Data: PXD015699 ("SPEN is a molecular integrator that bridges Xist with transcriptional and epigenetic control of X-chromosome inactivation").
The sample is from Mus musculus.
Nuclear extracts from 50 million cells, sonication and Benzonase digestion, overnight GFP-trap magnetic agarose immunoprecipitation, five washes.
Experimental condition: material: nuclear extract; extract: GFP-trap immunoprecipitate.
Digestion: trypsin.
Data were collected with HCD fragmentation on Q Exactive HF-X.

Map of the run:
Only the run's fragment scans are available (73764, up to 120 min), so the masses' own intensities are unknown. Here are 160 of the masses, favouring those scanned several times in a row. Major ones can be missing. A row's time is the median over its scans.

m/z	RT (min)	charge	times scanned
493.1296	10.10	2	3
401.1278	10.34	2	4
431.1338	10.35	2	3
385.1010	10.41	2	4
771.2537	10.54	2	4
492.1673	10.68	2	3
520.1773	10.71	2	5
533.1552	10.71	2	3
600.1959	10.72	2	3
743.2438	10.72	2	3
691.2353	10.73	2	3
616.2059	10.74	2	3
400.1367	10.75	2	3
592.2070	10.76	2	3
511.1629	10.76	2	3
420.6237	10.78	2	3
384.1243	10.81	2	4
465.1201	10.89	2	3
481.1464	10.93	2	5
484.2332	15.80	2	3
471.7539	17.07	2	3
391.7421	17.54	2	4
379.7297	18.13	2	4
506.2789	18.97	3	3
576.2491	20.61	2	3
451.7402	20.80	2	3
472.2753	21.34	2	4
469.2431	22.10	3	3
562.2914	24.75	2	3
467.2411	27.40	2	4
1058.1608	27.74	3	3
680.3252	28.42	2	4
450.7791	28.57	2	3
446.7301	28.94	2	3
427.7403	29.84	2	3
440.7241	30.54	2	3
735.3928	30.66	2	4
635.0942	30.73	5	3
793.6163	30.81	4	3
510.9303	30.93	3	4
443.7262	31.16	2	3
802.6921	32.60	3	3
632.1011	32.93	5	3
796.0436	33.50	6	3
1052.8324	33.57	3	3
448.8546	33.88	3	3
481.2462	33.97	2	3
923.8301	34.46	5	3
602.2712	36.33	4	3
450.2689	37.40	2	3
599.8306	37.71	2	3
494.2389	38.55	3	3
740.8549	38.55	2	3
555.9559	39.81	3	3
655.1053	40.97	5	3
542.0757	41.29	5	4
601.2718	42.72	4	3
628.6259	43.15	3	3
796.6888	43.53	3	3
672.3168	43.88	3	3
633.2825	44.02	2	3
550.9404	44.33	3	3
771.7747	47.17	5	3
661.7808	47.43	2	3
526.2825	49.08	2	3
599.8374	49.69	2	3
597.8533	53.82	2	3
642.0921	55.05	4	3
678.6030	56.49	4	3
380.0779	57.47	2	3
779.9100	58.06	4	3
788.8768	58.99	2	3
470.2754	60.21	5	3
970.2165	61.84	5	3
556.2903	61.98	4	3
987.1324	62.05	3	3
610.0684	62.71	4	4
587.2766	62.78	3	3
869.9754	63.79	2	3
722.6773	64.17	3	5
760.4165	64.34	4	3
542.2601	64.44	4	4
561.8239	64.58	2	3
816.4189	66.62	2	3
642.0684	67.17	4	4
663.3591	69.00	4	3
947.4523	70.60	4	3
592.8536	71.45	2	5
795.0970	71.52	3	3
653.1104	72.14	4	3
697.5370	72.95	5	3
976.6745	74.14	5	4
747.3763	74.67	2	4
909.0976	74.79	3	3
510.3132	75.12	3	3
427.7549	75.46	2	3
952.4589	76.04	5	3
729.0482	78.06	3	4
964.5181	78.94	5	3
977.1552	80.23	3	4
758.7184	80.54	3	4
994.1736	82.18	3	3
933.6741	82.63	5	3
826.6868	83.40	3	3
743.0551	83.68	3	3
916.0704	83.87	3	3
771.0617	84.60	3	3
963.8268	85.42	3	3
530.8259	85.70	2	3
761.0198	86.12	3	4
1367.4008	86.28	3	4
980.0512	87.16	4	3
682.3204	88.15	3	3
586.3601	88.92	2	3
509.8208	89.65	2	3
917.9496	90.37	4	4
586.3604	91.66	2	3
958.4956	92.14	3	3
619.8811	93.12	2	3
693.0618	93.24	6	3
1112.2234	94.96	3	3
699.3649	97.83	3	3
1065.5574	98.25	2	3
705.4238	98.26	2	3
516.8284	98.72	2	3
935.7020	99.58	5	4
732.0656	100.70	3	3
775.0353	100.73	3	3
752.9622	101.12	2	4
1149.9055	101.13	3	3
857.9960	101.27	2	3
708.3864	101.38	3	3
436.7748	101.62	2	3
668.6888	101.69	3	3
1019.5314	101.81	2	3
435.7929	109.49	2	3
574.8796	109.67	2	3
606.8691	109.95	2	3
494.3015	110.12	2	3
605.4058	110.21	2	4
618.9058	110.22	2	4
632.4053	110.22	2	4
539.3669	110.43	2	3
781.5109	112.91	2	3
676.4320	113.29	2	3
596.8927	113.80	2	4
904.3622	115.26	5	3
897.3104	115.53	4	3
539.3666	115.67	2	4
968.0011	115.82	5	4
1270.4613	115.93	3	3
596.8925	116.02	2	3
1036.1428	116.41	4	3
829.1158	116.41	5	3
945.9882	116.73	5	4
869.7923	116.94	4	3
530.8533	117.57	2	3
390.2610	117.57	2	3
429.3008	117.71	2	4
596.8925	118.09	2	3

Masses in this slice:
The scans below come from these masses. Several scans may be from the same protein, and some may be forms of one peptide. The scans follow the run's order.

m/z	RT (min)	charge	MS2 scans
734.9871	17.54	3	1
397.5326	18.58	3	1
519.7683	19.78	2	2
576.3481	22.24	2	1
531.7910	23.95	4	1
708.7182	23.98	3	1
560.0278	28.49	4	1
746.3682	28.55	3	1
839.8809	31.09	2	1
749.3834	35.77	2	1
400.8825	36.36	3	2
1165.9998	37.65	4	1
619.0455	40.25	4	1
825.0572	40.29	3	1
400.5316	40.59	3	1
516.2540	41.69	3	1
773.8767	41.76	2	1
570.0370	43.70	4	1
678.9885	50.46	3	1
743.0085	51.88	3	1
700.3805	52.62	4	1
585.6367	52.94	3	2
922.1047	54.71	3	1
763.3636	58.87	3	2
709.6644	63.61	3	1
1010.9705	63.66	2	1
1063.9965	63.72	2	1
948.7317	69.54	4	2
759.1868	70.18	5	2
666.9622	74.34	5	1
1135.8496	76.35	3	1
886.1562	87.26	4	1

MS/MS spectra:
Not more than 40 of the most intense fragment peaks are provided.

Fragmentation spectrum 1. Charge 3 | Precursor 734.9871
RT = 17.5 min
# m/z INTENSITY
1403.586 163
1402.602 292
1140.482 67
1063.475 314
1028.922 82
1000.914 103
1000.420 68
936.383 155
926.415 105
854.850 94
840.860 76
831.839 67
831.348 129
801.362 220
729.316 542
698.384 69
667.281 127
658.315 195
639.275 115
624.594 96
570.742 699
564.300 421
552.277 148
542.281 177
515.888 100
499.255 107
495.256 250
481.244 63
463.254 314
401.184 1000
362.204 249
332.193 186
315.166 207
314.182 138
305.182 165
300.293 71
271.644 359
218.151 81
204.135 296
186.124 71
Match: RRNDSGDHSDHMHYYQGK (very high)
Source protein: RNA binding motif protein 6 (Rbm6, S4R1W5)
Marked peaks:
y2 +GK	204.135
y3 +Q	332.193
y4 +Y	495.256
y5 +Y	658.315
y7 +MH	926.415
y8 +H	1063.475
y11 +HSD	1402.602
y14^2+ +SGD	831.348
b4	542.281
b4^2+	271.644
b7 +SGD	801.362
b7^2+	401.184
b10 +HSD	1140.482
b10^2+	570.742
b11^2+ +H	639.275
b14^2+ +MHY	854.850
b15^2+ +Y	936.383
b16^2+ +Q	1000.420
b17^2+ +G	1028.922
y2-H2O	186.124
y3-H2O	314.182
y3-NH3	315.166
prec-NH3^3+	729.316
b16^2+ isotope	1000.914

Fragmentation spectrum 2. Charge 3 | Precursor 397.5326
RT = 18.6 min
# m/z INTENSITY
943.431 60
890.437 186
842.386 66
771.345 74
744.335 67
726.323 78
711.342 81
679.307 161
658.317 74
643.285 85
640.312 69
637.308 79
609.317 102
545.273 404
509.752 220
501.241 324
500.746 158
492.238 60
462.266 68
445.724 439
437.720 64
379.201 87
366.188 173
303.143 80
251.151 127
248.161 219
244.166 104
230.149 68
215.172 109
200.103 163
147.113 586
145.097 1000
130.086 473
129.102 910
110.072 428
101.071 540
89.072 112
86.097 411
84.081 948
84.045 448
Match: TAQPREEMTK (very high)
Source protein: RNA binding motif protein 6 (Rbm6, S4R1W5)
Marked peaks:
y1 +K	147.113
y2 +T	248.161
y3 +M	379.201
y7	890.437
y7^2+	445.724
y8^2+ +Q	509.752
y9^2+ +A	545.273
b8	943.431
y1-H2O	129.102
y1-NH3	130.086
y2-H2O	230.149
y8-H2O^2+	500.746
y8-NH3^2+	501.241
a2	145.097
internal AQ	200.103
internal PREEM	643.285
internal PREEMT	744.335
E-H2O immonium	84.045
K-NH3 immonium	84.081
Q immonium	101.071

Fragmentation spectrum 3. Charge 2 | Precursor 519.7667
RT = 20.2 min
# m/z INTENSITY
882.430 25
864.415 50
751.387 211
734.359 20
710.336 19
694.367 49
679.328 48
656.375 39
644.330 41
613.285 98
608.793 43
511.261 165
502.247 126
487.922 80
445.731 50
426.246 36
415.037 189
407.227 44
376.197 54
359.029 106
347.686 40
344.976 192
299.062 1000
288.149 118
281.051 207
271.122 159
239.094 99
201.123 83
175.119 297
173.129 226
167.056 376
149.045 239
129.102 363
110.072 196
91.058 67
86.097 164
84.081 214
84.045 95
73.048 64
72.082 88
Match: MRGPGGGPPGR (very high)
Source protein: RNA binding motif protein 6 (Rbm6, S4R1W5)
Marked peaks:
y1 +R	175.119
y4 +PPG	426.246
y8	694.367
y8^2+	347.686
y9 +G	751.387
y9^2+	376.197
b2 +MR	288.149
b7	613.285
b8 +P	710.336
b10 +PG	864.415
y9-NH3	734.359
y10-NH3^2+	445.731
b2-NH3	271.122

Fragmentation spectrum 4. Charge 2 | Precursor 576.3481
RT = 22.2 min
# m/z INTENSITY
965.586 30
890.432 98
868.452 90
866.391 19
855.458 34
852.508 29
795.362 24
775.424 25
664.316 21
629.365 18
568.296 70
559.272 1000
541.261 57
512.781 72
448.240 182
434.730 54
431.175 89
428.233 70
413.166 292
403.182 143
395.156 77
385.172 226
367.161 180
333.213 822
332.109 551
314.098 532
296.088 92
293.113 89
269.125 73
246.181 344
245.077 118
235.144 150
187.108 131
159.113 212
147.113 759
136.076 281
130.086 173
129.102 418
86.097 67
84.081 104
Match: SVLNNKHIVK (high)
Source protein: A-kinase anchor protein 8 (Akap8, Q9DBR0)
Marked peaks:
y1 +K	147.113
y2 +V	246.181
y7	852.508
y8 +L	965.586
b2 +SV	187.108
y1-H2O	129.102
y1-NH3	130.086
b7-H2O	775.424
a2	159.113
K-NH3 immonium	84.081
L/I immonium	86.097

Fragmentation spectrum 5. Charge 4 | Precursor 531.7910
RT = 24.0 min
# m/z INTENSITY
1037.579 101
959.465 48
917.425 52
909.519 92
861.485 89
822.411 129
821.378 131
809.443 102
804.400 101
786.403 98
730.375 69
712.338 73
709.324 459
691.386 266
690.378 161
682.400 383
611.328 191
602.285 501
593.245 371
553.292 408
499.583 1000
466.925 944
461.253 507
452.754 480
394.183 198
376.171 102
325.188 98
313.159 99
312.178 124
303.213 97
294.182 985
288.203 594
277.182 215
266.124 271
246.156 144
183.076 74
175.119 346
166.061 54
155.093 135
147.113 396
Match: HQQLSDLHKQNLEIHRK (very high)
Source protein: RNA binding motif protein 6 (Rbm6, S4R1W5)
Marked peaks:
y1 +K	147.113
y2 +R	303.213
y4^2+ +IH	277.182
y5 +E	682.400
y7 +NL	909.519
y8 +Q	1037.579
y13^2+	809.443
b2 +HQ	266.124
b3 +Q	394.183
b6 +LSD	709.324
b7 +L	822.411
b8 +H	959.465
b13^2+	786.403
b3-H2O	376.171
b7-H2O	804.400

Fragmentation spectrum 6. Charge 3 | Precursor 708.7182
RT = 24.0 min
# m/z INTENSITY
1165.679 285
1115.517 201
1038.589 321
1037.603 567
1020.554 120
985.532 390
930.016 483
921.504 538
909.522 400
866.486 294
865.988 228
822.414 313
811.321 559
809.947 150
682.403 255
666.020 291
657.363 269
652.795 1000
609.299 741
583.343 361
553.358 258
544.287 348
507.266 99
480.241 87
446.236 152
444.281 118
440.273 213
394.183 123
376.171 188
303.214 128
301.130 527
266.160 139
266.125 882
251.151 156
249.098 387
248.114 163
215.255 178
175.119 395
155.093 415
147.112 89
The same neutral mass as scan 5, in a different charge state and at about the same time. Recurring here: that scan's b2, b3, b7, y1, y2, y5 and y7.
Match: HQQLSDLHKQNLEIHRK (very high)
Source protein: RNA binding motif protein 6 (Rbm6, S4R1W5)
Marked peaks:
y1 +K	147.112
y2 +R	303.214
y3 +H	440.273
y4 +I	553.358
y5 +E	682.403
y7 +NL	909.522
y9 +KQ	1165.679
y9^2+	583.343
y14^2+	865.988
y15^2+ +Q	930.016
b2 +HQ	266.125
b3 +Q	394.183
b4 +L	507.266
b7 +SDL	822.414
b8^2+ +H	480.241
b9^2+ +K	544.287
y8-NH3	1020.554
y15-NH3^2+	921.504
y16-NH3^2+	985.532
b2-H2O	248.114
b2-NH3	249.098
b3-H2O	376.171
internal LH	251.151
internal HK	266.160
y14^2+ isotope	866.486

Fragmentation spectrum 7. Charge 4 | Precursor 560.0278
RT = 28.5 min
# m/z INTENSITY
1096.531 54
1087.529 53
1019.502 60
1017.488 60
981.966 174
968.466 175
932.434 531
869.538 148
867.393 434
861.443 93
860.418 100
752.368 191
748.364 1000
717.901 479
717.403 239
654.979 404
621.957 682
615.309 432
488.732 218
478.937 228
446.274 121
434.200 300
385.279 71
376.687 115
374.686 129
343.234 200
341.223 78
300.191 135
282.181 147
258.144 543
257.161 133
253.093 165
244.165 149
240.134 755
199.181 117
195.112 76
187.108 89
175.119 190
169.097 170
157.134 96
Match: REESIHDHAMERPAFGVQK (high)
Source protein: RNA binding motif protein 6 (Rbm6, S4R1W5)
Marked peaks:
b5	615.309
b6 +H	752.368
b6^2+	376.687
b7 +D	867.393
b7^2+	434.200
b16^2+	932.434
b16^3+	621.957
b17^2+ +V	981.966
b17^3+	654.979
y2-H2O	257.161
y2-NH3	258.144

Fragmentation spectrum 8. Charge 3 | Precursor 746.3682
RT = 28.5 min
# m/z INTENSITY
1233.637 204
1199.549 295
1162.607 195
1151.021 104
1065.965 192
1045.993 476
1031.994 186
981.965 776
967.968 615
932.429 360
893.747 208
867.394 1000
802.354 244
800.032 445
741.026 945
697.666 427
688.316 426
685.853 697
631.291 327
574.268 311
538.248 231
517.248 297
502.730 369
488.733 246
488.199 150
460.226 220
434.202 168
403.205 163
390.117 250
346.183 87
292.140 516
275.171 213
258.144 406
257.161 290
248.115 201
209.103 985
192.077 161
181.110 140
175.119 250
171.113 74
The same neutral mass as scan 7, at another charge and at about the same time. Shared peaks include that scan's b7, b7^2+, b16^2+ and b17^2+.
Match: REESIHDHAMERPAFGVQK (high)
Source protein: RNA binding motif protein 6 (Rbm6, S4R1W5)
Marked peaks:
y2 +QK	275.171
y10	1162.607
y11 +A	1233.637
y12^2+ +H	685.853
b7	867.394
b7^2+	434.202
b8^2+ +H	502.730
b9^2+ +A	538.248
b16^2+	932.429
b17^2+ +V	981.965
b18^2+ +Q	1045.993
y2-H2O	257.161
y2-NH3	258.144
y17-NH3^2+	967.968
y18-H2O^2+	1031.994
internal HA-CO	181.110
internal HA	209.103

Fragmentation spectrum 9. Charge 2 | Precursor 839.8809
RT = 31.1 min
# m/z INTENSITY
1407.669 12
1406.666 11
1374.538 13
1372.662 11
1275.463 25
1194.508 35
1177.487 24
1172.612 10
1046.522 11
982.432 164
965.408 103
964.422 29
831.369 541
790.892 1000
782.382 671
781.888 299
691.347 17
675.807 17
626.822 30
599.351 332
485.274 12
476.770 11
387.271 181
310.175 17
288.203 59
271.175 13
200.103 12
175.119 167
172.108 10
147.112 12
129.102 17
Match: QAENGERAGS(+79.97)PDVLR (very high)
Source protein: Zinc finger protein 740 (Znf740, Q6NZQ6)
Marked peaks:
y1 +R	175.119
y2 +L	288.203
y3 +V	387.271
y5 +PD	599.351
y12^2+	675.807
b2 +QA	200.103
y2-NH3	271.175
y4-NH3	485.274
y9-H3PO4^2+	476.770
y12-H3PO4^2+	626.822
y13-H3PO4^2+	691.347
b10-H3PO4	982.432
b12-H3PO4	1194.508
b12-NH3	1275.463
b13-NH3	1374.538
b14-H3PO4	1406.666
a2	172.108
prec-H3PO4^2+	790.892
prec-NH3^2+	831.369
b14-H3PO4 isotope	1407.669

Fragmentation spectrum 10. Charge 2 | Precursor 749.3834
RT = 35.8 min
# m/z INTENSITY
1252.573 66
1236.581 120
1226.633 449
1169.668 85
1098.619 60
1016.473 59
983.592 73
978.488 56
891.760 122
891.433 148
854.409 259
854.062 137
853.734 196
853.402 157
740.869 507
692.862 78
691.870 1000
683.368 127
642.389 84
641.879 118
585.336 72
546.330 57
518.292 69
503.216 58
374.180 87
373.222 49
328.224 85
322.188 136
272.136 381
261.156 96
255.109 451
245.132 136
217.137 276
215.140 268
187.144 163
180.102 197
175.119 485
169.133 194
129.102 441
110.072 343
Match: DRPFKPYNFSAR (high)
Source protein: Phenylalanine--tRNA ligase alpha subunit (Farsa, Q8C0C7)
Marked peaks:
y1 +R	175.119
y7	854.409
y10 +PFK	1226.633
y11^2+ +R	691.870
b2 +DR	272.136
b2-NH3	255.109
prec-NH3^2+	740.869
internal PFK	373.222

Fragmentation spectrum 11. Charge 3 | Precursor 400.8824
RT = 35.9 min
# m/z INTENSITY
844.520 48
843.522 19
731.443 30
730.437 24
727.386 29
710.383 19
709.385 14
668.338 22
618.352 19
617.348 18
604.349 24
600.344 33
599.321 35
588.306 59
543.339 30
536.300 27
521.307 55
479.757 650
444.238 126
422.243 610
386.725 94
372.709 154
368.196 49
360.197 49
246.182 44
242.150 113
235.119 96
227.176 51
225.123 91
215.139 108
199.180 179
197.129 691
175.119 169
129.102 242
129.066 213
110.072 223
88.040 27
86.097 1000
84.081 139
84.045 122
Match: EIDVRIDRNA (low) / EIDVRLDRNA (low)
The I/L forms fit the peaks equally well.
Source protein: Heterogeneous nuclear ribonucleoprotein M (Hnrnpm, Q9D0E1) (or a close relative)
Marked peaks (first sequence):
y3 +RNA	360.197
y5 +ID	588.306
y6^2+ +R	372.709
y7^2+ +V	422.243
y8^2+ +D	479.757
y9^2+ +I	536.300
y6-NH3	727.386
b2-H2O	225.123
b6-NH3	709.385
a2	215.139
E-H2O immonium	84.045
L/I immonium	86.097
D immonium	88.040

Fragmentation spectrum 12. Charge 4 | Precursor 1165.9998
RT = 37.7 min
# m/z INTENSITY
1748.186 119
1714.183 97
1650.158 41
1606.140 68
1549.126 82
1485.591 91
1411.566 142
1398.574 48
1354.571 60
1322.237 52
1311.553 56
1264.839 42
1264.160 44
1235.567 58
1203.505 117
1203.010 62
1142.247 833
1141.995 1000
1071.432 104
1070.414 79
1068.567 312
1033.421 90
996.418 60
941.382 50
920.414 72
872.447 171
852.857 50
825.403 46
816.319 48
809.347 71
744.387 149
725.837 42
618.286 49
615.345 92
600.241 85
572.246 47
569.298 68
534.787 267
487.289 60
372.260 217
Match: GEFEHSETREGETQSGTFEHESQSDFQNSQS(+79.97)PVQEQDKPK (high)
Source protein: RNA binding motif protein 6 (Rbm6, S4R1W5)
Marked peaks:
y3 +KPK	372.260
y4 +D	487.289
y5 +Q	615.345
y6 +E	744.387
y7 +Q	872.447
y9 +PV	1068.567
y9^2+	534.787
y10 +S(+79.97)	1235.567
y10^2+	618.286
y12^2+ +SQ	725.837
y15^2+ +FQN	920.414
y35^3+	1354.571
b5	600.241
b7 +SE	816.319
b14^2+	809.347
b15^2+ +S	852.857
b21^2+	1203.010
b25^2+	1411.566
b25^3+	941.382
b27^2+ +FQ	1549.126
b28^2+ +N	1606.140
y10-H3PO4^2+	569.298
b18-H2O^2+	996.418
a5	572.246
b21^2+ isotope	1203.505

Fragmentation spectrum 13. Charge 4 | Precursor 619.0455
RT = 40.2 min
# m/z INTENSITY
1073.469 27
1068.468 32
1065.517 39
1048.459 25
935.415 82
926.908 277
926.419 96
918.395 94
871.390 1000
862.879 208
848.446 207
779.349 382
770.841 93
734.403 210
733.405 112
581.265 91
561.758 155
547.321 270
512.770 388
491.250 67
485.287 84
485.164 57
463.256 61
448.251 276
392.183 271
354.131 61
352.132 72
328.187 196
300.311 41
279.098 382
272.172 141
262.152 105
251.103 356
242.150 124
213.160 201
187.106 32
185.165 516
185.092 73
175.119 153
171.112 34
Match: VLDYIQPSPQEREHSGMNMNK (high)
Source protein: RNA binding motif protein 6 (Rbm6, S4R1W5)
Marked peaks:
y8	918.395
y13^2+	779.349
y15^2+ +PS	871.390
y15^3+	581.265
y16^2+ +Q	935.415
b2 +VL	213.160
b3 +D	328.187
b4 +Y	491.250
y13-NH3^2+	770.841
y15-NH3^2+	862.879
y16-H2O^2+	926.419
y16-NH3^2+	926.908
a2	185.165
a4	463.256
internal PS	185.092
internal IQ	242.150
internal DY-CO	251.103
internal DY	279.098
internal LDY	392.183

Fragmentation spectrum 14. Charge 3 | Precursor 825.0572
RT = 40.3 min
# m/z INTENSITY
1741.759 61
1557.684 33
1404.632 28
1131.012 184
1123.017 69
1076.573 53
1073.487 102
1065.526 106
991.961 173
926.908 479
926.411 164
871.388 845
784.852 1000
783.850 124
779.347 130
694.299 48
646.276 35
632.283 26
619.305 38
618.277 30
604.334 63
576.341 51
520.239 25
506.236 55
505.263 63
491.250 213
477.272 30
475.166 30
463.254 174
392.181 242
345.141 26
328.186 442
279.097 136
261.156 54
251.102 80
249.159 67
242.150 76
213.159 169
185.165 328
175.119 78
Same neutral mass as scan 13, in a different charge state and at about the same time. Shared peaks include that scan's b2, b3, b4, y13^2+ and y15^2+.
Match: VLDYIQPSPQEREHSGMNMNK (high)
Source protein: RNA binding motif protein 6 (Rbm6, S4R1W5)
Marked peaks:
y2 +NK	261.156
y4 +NM	506.236
y6 +GM	694.299
y13	1557.684
y13^2+	779.347
y15 +PS	1741.759
y15^2+	871.388
y17^2+ +IQ	991.961
y18^2+ +Y	1073.487
y19^2+ +D	1131.012
b2 +VL	213.159
b3 +D	328.186
b4 +Y	491.250
b5 +I	604.334
y16-H2O^2+	926.411
y16-NH3^2+	926.908
a2	185.165
a4	463.254
a5	576.341
internal IQ	242.150
internal DY-CO	251.102
internal DY	279.097
internal LDY	392.181
internal LDYI	505.263
internal DYIQ	520.239

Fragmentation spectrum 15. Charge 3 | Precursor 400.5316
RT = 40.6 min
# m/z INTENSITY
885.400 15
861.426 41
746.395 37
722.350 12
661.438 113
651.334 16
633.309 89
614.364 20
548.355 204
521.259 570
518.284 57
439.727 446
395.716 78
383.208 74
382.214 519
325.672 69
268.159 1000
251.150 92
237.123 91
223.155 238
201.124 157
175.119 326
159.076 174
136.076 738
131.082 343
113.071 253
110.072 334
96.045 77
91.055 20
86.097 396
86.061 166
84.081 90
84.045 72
Match: GTYDLDFRGR (very high)
Source protein: RNA binding motif protein 6 (Rbm6, S4R1W5)
Marked peaks:
y1 +R	175.119
y4^2+ +FRG	268.159
y5^2+ +D	325.672
y6^2+ +L	382.214
y7^2+ +D	439.727
y8^2+ +Y	521.259
b2 +GT	159.076
y4-NH3	518.284
y5-NH3	633.309
y6-NH3	746.395
y7-NH3	861.426
a2	131.082
L/I immonium	86.097
Y immonium	136.076

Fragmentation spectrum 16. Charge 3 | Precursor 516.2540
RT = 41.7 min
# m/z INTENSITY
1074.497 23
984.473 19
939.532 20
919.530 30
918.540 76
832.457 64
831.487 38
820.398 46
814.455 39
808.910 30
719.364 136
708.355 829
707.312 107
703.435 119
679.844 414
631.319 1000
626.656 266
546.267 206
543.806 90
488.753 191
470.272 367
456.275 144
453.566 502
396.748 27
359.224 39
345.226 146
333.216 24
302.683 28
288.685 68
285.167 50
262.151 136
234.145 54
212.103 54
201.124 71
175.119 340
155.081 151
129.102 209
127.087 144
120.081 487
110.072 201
Match: MGPGIDRISGAGMER (very high)
Source protein: Heterogeneous nuclear ribonucleoprotein M (Hnrnpm, Q9D0E1)
Marked peaks:
y1 +R	175.119
y7	707.312
y8 +I	820.398
y9^2+ +R	488.753
y10^2+ +D	546.267
y12^2+ +GI	631.319
y13^2+ +P	679.844
y13^3+	453.566
y14^2+ +G	708.355
y10-NH3	1074.497
internal GP-CO	127.087
internal GP	155.081
internal IS	201.124
internal GPG	212.103

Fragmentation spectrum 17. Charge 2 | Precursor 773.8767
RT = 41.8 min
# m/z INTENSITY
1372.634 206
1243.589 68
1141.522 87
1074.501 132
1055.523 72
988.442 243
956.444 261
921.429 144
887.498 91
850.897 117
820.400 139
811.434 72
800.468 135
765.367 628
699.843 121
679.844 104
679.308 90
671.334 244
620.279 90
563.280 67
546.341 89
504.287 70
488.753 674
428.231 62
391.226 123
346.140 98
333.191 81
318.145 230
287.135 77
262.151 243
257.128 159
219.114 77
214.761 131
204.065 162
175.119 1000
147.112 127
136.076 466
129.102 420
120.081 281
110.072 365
Same neutral mass as scan 16, at another charge and at about the same time. The peaks in common include that scan's y1, y8, y9^2+ and y13^2+.
Match: MGPGIDRISGAGMER (very high)
Source protein: Heterogeneous nuclear ribonucleoprotein M (Hnrnpm, Q9D0E1)
Marked peaks:
y1 +R	175.119
y6	620.279
y8 +IS	820.400
y9^2+ +R	488.753
y13^2+	679.844
b11	1055.523
b13 +GM	1243.589
b14 +E	1372.634
y2-NH3	287.135
y10-NH3	1074.501
y13-NH3^2+	671.334
y14-NH3^2+	699.843
prec-NH3^2+	765.367

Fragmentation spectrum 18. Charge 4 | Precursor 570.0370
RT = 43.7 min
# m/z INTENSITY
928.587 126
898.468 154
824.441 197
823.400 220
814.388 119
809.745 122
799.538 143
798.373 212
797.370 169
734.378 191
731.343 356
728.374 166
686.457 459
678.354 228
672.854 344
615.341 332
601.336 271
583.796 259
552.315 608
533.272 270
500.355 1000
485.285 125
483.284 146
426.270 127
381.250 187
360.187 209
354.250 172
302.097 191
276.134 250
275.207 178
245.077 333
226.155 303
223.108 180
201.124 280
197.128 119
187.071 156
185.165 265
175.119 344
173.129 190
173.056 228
Match: VTFQGVGDEDGEDEISVPKKK (very high)
Source protein: CD2 antigen cytoplasmic tail-binding protein 2 (Cd2bp2, Q9CWK3)
Marked peaks:
y2 +KK	275.207
y4 +PK	500.355
y6 +SV	686.457
y7 +I	799.538
y8 +E	928.587
y11^2+ +GED	615.341
y12^2+ +D	672.854
y15^2+ +GDE	823.400
b2 +VT	201.124
b5 +FQG	533.272
y13-H2O^2+	728.374
y15-H2O^2+	814.388
a2	173.129
internal GDE	302.097
internal PKK	354.250

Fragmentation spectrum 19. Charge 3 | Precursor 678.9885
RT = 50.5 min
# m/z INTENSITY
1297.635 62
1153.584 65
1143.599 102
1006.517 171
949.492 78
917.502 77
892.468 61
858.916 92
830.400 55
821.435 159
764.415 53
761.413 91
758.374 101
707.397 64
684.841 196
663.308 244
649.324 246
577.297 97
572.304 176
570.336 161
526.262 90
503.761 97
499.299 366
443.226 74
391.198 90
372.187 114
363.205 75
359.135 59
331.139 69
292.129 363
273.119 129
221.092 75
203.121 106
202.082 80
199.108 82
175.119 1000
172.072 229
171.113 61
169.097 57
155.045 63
Match: GNFGGSFAGSFGGAGGHAPGVAR (very high)
Source protein: Heterogeneous nuclear ribonucleoprotein M (Hnrnpm, Q9D0E1)
Marked peaks:
y1 +R	175.119
y5	499.299
y6 +A	570.336
y7 +H	707.397
y8 +G	764.415
y9 +G	821.435
y10 +A	892.468
y11 +G	949.492
y12 +G	1006.517
y12^2+	503.761
y13 +F	1153.584
y13^2+	577.297
y15 +GS	1297.635
y15^2+	649.324
y16^2+ +A	684.841
y17^2+ +F	758.374
y19^2+ +GS	830.400
y20^2+ +G	858.916
b2 +GN	172.072
b2-NH3	155.045
b4-NH3	359.135
internal AP	169.097
internal VA	171.113
internal GGS	202.082
internal GSF	292.129

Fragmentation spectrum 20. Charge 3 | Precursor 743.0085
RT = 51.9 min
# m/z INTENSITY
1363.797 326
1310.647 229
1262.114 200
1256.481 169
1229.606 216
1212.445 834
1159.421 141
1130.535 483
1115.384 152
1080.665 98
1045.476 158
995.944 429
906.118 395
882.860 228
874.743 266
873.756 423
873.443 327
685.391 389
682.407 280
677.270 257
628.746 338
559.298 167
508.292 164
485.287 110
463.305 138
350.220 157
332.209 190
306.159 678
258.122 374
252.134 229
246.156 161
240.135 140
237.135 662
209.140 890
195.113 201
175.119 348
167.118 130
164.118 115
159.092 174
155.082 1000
Match: HVLIHTGEKPFE(-18.01)CDVCDM(+15.99)R (very low) / HVLIHTGEKPFECD(-18.01)VCDM(+15.99)R (very low) / HVLIHTGEKPFECDVCD(-18.01)M(+15.99)R (very low)
Too few site-determining ions to place the modification firmly.
Source protein: Zinc finger protein 740 (Znf740, Q6NZQ6), if the peptide is right
Marked peaks (first sequence):
y1 +R	175.119
y9	1115.384
y10 +P	1212.445
y15^2+	882.860
y17^2+ +LI	995.944
y18^2+ +V	1045.476
b2 +HV	237.135
b3 +L	350.220
b4 +I	463.305
b9^2+	508.292
b3-H2O	332.209
a2	209.140

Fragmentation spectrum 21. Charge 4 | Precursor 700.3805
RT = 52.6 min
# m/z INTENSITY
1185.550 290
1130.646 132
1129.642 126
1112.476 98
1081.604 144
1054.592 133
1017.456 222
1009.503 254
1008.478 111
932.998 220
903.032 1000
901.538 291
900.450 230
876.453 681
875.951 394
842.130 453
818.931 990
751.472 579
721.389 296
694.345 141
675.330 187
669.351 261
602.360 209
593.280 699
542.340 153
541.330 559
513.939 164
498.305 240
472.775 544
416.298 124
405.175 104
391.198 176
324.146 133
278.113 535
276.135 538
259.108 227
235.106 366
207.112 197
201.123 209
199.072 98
Match: FQESTSEGKPPLEDVFKKPLPPTVK (low)
Source protein: RNA binding motif protein 6 (Rbm6, S4R1W5), if the peptide is right
Marked peaks:
y5	541.330
y7 +PL	751.472
y16^2+	903.032
y16^3+	602.360
b2 +FQ	276.135
b3 +E	405.175
b2-NH3	259.108

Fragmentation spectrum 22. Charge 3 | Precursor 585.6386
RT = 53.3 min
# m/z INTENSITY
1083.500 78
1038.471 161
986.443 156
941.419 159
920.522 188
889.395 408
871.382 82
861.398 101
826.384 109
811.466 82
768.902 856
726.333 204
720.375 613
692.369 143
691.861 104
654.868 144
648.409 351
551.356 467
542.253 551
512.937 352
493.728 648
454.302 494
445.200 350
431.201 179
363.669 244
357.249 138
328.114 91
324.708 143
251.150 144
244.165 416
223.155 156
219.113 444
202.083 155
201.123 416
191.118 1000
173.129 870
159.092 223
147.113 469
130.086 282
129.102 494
Match: FAPGWNRDYPPPPLK (very high)
Source protein: RNA binding motif protein 6 (Rbm6, S4R1W5)
Marked peaks:
y1 +K	147.113
y3 +PL	357.249
y4 +P	454.302
y5 +P	551.356
y6 +P	648.409
y6^2+	324.708
y7 +Y	811.466
y11^2+	691.861
y12^2+ +G	720.375
y13^2+ +P	768.902
y13^3+	512.937
b2 +FA	219.113
y1-H2O	129.102
y1-NH3	130.086
a2	191.118
internal PGWNRD	726.333
W immonium	159.092

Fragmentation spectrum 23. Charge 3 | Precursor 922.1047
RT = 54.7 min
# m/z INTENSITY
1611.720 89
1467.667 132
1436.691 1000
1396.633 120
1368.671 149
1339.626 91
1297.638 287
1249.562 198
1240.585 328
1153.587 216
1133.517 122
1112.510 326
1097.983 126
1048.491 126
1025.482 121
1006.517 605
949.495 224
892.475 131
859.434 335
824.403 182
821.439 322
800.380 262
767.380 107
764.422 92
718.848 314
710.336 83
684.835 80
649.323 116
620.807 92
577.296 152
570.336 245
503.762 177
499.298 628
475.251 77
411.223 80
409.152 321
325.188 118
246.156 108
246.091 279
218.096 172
Against scan 19, the neutral mass is about 729.35 Da heavier. Recurring here: scan 19's y11, y12, y12^2+, y13, y13^2+, y15, y15^2+ and y16^2+.
Match: AIEMERGNFGGSFAGSFGGAGGHAPGVAR (very high)
Source protein: Heterogeneous nuclear ribonucleoprotein M (Hnrnpm, Q9D0E1)
Marked peaks:
y2 +AR	246.156
y5 +PGV	499.298
y6 +A	570.336
y8 +GH	764.422
y9 +G	821.439
y9^2+	411.223
y10 +A	892.475
y11 +G	949.495
y11^2+	475.251
y12 +G	1006.517
y12^2+	503.762
y13 +F	1153.587
y13^2+	577.296
y14^2+ +S	620.807
y15 +G	1297.638
y15^2+	649.323
y16 +A	1368.671
y16^2+	684.835
b9	1048.491
b12 +GGS	1249.562
b13 +F	1396.633
b14 +A	1467.667
b16 +GS	1611.720
b23^2+	1097.983
b24^2+ +A	1133.517
internal APGV	325.188
Likely co-fragmented peptide: NMYPVQSNSGPYFNAR, charge 2, m/z 922.92; its peaks: b2 246.091, b3 409.152, y6 767.380, y7 824.403, y9 1025.482, y10 1112.510, y13 1436.691

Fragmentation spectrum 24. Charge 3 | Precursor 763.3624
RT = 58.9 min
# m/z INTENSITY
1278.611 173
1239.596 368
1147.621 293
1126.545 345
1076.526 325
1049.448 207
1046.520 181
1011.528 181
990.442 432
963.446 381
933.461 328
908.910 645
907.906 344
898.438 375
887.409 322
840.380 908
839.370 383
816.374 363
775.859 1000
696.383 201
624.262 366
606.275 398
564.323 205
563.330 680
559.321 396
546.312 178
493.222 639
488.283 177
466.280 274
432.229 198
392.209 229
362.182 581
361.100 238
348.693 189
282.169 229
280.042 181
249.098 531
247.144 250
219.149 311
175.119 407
Match: TGPMGHTYGFIDLDSHAEALR (high)
Source protein: RNA binding motif protein 6 (Rbm6, S4R1W5)
Marked peaks:
y1 +R	175.119
y4 +EAL	488.283
y5 +A	559.321
y6 +H	696.383
y6^2+	348.693
y7^2+ +S	392.209
y8 +D	898.438
y9 +L	1011.528
y10 +D	1126.545
b10	1049.448

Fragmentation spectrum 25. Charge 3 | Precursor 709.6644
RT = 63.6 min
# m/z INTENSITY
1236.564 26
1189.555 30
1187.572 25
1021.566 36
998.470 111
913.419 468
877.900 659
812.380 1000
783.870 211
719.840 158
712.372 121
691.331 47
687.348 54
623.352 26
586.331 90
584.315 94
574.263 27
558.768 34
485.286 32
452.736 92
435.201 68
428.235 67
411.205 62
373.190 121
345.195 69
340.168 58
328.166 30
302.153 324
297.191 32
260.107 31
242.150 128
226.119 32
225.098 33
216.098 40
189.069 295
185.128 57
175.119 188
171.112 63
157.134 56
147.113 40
Match: MGLAMGGAGGASFDRAIEMER (very high)
Source protein: Heterogeneous nuclear ribonucleoprotein M (Hnrnpm, Q9D0E1)
Marked peaks:
y1 +R	175.119
y3 +ME	435.201
y7^2+	452.736
y12^2+	691.331
y13^2+ +G	719.840
y15^2+ +GA	783.870
y16^2+ +G	812.380
y17^2+ +M	877.900
y18^2+ +A	913.419
y20^2+ +GL	998.470
b2 +MG	189.069
b3 +L	302.153
b4 +A	373.190
y10-NH3	1236.564
a4	345.195
internal LA-CO	157.134
internal GL	171.112
internal LA	185.128
internal GAS	216.098
internal GLA	242.150
internal AMG	260.107

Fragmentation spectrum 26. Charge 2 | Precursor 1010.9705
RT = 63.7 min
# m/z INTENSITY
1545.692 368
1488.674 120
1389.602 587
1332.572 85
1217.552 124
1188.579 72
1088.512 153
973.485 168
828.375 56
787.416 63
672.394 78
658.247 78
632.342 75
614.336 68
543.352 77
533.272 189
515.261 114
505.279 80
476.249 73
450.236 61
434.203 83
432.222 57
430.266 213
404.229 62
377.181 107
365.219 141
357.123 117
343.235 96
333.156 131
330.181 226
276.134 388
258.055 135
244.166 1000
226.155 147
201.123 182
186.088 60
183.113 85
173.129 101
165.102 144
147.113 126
Compared with scan 18, this peptide measures about 256.19 Da lighter. The peaks in common include scan 18's b2 and b5. Shifted by that mass: scan 18's y4 to 244.166 (y2 here), y6 to 430.266 (y4 here), y7 to 543.352 (y5 here), y8 to 672.394 (y6 here).
Match: VTFQGVGDEDGEDEISVPK (very high)
Source protein: CD2 antigen cytoplasmic tail-binding protein 2 (Cd2bp2, Q9CWK3)
Marked peaks:
y1 +K	147.113
y2 +P	244.166
y3 +V	343.235
y4 +S	430.266
y5 +I	543.352
y6 +E	672.394
y7 +D	787.416
y9 +GE	973.485
y10 +D	1088.512
y11 +E	1217.552
y12 +D	1332.572
y13 +G	1389.602
y14 +V	1488.674
y15 +G	1545.692
b2 +VT	201.123
b4 +FQ	476.249
b5 +G	533.272
b6 +V	632.342
y2-H2O	226.155
y16-H2O^2+	828.375
b2-H2O	183.113
b3-H2O	330.181
b5-H2O	515.261
b6-H2O	614.336
a2	173.129
a5	505.279
internal QG	186.088
internal FQ	276.134
internal FQG	333.156
internal TFQ	377.181
internal FQGV	432.222
internal TFQG	434.203

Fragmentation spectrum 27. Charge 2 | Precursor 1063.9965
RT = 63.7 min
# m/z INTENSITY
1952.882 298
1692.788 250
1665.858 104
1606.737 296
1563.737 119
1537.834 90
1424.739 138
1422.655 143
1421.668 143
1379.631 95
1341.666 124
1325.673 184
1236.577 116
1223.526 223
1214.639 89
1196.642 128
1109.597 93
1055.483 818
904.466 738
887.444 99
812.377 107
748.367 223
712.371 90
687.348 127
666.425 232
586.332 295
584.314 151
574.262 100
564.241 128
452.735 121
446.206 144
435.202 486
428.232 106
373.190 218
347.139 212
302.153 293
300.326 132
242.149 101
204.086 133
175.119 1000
The same neutral mass as scan 25, at another charge and at about the same time. The peaks in common include scan 25's b3, b4, y1, y3 and y16^2+.
Match: MGLAMGGAGGASFDRAIEMER (high)
Source protein: Heterogeneous nuclear ribonucleoprotein M (Hnrnpm, Q9D0E1)
Marked peaks:
y1 +R	175.119
y3 +ME	435.202
y4 +E	564.241
y6 +AI	748.367
y7 +R	904.466
y16^2+	812.377
b3 +MGL	302.153
b4 +A	373.190
b14	1223.526
b15 +R	1379.631
b17 +AI	1563.737
b18 +E	1692.788
b20 +ME	1952.882
y7-NH3	887.444
y10-NH3	1236.577
y16-NH3	1606.737
prec-NH3^2+	1055.483
internal GLA	242.149

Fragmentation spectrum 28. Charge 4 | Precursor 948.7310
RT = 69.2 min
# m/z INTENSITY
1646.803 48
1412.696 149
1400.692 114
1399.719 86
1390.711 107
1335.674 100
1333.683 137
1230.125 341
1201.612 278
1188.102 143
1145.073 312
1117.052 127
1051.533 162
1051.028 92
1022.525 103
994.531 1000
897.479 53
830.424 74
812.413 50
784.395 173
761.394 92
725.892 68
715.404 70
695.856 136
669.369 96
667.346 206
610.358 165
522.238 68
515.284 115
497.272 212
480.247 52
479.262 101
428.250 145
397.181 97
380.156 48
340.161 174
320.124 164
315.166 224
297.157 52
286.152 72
Match: GDFFPPERPQQLPHGLGGIGMGLGPGGQPIDANHLSK (high)
Source protein: Heterogeneous nuclear ribonucleoprotein M (Hnrnpm, Q9D0E1)
Marked peaks:
y6	669.369
y7 +D	784.395
y8 +I	897.479
y9 +P	994.531
y13	1333.683
y13^2+	667.346
y14 +G	1390.711
y14^2+	695.856
b3 +GDF	320.124
b12	1412.696
b14 +PH	1646.803
b19^2+	1022.525
b20^2+ +G	1051.028
b22^2+ +MG	1145.073
b23^2+ +L	1201.612
b24^2+ +G	1230.125
b27^2+ +PGG	1335.674
internal ER	286.152
internal PGGQ	340.161
b20^2+ isotope	1051.533

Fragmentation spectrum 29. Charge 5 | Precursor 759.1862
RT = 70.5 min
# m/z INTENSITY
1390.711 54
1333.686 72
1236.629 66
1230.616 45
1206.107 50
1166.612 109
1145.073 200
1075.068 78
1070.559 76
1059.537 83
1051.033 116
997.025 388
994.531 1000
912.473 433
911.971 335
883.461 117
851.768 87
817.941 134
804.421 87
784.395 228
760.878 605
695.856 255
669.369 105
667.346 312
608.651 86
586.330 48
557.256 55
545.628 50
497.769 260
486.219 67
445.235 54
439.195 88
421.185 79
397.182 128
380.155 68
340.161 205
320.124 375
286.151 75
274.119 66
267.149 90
The same neutral mass as scan 28, at another charge. Recurring here: scan 28's b22^2+, y6, y7, y9, y13, y13^2+, y14 and y14^2+.
Match: GDFFPPERPQQLPHGLGGIGMGLGPGGQPIDANHLSK (high)
Source protein: Heterogeneous nuclear ribonucleoprotein M (Hnrnpm, Q9D0E1)
Marked peaks:
y6	669.369
y7 +D	784.395
y9 +PI	994.531
y9^2+	497.769
y12 +GGQ	1236.629
y13 +P	1333.686
y13^2+	667.346
y13^3+	445.235
y14 +G	1390.711
y14^2+	695.856
b3 +GDF	320.124
b20^2+	1051.033
b22^2+ +MG	1145.073
internal ER	286.151
internal PGGQ	340.161

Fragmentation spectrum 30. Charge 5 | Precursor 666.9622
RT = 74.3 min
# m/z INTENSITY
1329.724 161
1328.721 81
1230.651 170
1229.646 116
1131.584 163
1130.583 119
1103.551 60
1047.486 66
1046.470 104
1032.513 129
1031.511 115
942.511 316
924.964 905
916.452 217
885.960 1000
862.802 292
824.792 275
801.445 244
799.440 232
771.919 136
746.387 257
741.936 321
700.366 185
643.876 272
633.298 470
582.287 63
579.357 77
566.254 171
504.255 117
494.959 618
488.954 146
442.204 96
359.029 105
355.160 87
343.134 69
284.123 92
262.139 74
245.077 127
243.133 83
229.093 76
Match: no reliable match

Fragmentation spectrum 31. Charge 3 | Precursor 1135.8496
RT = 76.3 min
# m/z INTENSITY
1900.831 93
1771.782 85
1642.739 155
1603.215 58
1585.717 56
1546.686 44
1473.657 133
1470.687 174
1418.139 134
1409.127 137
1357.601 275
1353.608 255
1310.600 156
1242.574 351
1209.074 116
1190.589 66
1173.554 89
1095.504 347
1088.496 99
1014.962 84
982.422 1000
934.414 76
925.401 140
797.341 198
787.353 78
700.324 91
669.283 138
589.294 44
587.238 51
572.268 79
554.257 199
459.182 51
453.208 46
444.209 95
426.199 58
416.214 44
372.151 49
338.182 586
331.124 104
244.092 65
Match: LSGGEQQSSDAGLFKEEGDLDFLGQQDTDYR (very high)
Source protein: RNA binding motif protein 6 (Rbm6, S4R1W5)
Marked peaks:
y2 +YR	338.182
y3 +D	453.208
y4 +T	554.257
y5 +D	669.283
y6 +Q	797.341
y7 +Q	925.401
y8 +G	982.422
y9 +L	1095.504
y10 +F	1242.574
y11 +D	1357.601
y12 +L	1470.687
y13 +D	1585.717
y14 +G	1642.739
y15 +E	1771.782
y16 +E	1900.831
y17^2+ +K	1014.962
y18^2+ +F	1088.496
y20^2+ +GL	1173.554
y21^2+ +A	1209.074
y24^2+ +SSD	1353.608
y29^2+	1603.215
b5	444.209
b6 +Q	572.268
b7 +Q	700.324
b8 +S	787.353
y25-NH3^2+	1409.127
b5-H2O	426.199
b27-NH3^2+	1418.139
a5	416.214
internal QD	244.092
internal SGGE	331.124
internal QQD	372.151

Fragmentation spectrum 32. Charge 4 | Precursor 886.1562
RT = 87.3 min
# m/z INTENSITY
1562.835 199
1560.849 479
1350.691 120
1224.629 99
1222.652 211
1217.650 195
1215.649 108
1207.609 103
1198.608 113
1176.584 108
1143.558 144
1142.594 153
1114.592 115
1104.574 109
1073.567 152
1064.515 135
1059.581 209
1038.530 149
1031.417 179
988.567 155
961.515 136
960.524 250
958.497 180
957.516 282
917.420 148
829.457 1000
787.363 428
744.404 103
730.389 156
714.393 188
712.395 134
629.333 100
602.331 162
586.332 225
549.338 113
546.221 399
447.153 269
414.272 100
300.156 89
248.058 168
Match: ITPFNLQEEMEEGHFDADGNYFLNQDAQIR (low)
Source protein: CD2 antigen cytoplasmic tail-binding protein 2 (Cd2bp2, Q9CWK3), if the peptide is right
Marked peaks:
y5	602.331
y6 +Q	730.389
y8 +LN	957.516
y9 +F	1104.574

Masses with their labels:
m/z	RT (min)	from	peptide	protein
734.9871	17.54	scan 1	RRNDSGDHSDHMHYYQGK	Rbm6
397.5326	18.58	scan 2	TAQPREEMTK	Rbm6
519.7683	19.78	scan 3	MRGPGGGPPGR	Rbm6
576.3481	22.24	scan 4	SVLNNKHIVK	Akap8
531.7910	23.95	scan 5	HQQLSDLHKQNLEIHRK	Rbm6
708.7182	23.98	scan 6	HQQLSDLHKQNLEIHRK	Rbm6
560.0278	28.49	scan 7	REESIHDHAMERPAFGVQK	Rbm6
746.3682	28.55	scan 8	REESIHDHAMERPAFGVQK	Rbm6
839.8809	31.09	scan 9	QAENGERAGS(+79.97)PDVLR	Znf740
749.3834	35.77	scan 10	DRPFKPYNFSAR	Farsa
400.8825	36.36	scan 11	EIDVRIDRNA (I or L uncertain)	Hnrnpm (or a close relative)
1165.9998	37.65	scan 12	GEFEHSETREGETQSGTFEHESQSDFQNSQS(+79.97)PVQEQDKPK	Rbm6
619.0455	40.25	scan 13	VLDYIQPSPQEREHSGMNMNK	Rbm6
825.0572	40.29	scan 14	VLDYIQPSPQEREHSGMNMNK	Rbm6
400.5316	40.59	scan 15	GTYDLDFRGR	Rbm6
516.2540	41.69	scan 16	MGPGIDRISGAGMER	Hnrnpm
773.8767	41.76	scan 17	MGPGIDRISGAGMER	Hnrnpm
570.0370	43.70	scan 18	VTFQGVGDEDGEDEISVPKKK	Cd2bp2
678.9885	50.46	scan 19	GNFGGSFAGSFGGAGGHAPGVAR	Hnrnpm
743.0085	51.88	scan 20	HVLIHTGEKPFE(-18.01)CDVCDM(+15.99)R (only a guess)	Znf740, if the peptide is right
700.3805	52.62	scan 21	FQESTSEGKPPLEDVFKKPLPPTVK (uncertain)	Rbm6, if the peptide is right
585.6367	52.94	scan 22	FAPGWNRDYPPPPLK	Rbm6
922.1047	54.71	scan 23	AIEMERGNFGGSFAGSFGGAGGHAPGVAR	Hnrnpm
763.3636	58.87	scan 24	TGPMGHTYGFIDLDSHAEALR	Rbm6
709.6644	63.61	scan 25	MGLAMGGAGGASFDRAIEMER	Hnrnpm
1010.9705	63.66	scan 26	VTFQGVGDEDGEDEISVPK	Cd2bp2
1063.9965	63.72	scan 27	MGLAMGGAGGASFDRAIEMER	Hnrnpm
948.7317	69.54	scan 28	GDFFPPERPQQLPHGLGGIGMGLGPGGQPIDANHLSK	Hnrnpm
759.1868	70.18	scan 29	GDFFPPERPQQLPHGLGGIGMGLGPGGQPIDANHLSK	Hnrnpm
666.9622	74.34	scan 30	unknown	-
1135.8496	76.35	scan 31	LSGGEQQSSDAGLFKEEGDLDFLGQQDTDYR	Rbm6
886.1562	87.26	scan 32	ITPFNLQEEMEEGHFDADGNYFLNQDAQIR (uncertain)	Cd2bp2, if the peptide is right

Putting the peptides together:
- Scans 1, 2, 3, 5, 6, 7, 8, 12, 13, 14, 15, 22, 24 and 31: 11 peptides of RNA binding motif protein 6 (Rbm6, S4R1W5). These scans cover residues 22-36, 179-188, 292-402, 691-711, 739-756, 927-936, 968-984 and 1082-1092 of its 1118 residues. Scan 21 may belong here too.
- Scans 11, 16, 17, 19, 23, 25, 27, 28 and 29: 6 peptides of Heterogeneous nuclear ribonucleoprotein M (Hnrnpm, Q9D0E1). These scans cover residues 285-321, 403-417, 606-649 and 720-729 of its 729 residues. 1 of the peptides could also come from a close relative.
- Scans 18 and 26: 2 peptides of CD2 antigen cytoplasmic tail-binding protein 2 (Cd2bp2, Q9CWK3). These scans cover residues 6-26 of its 342 residues. Scan 32 may belong here too.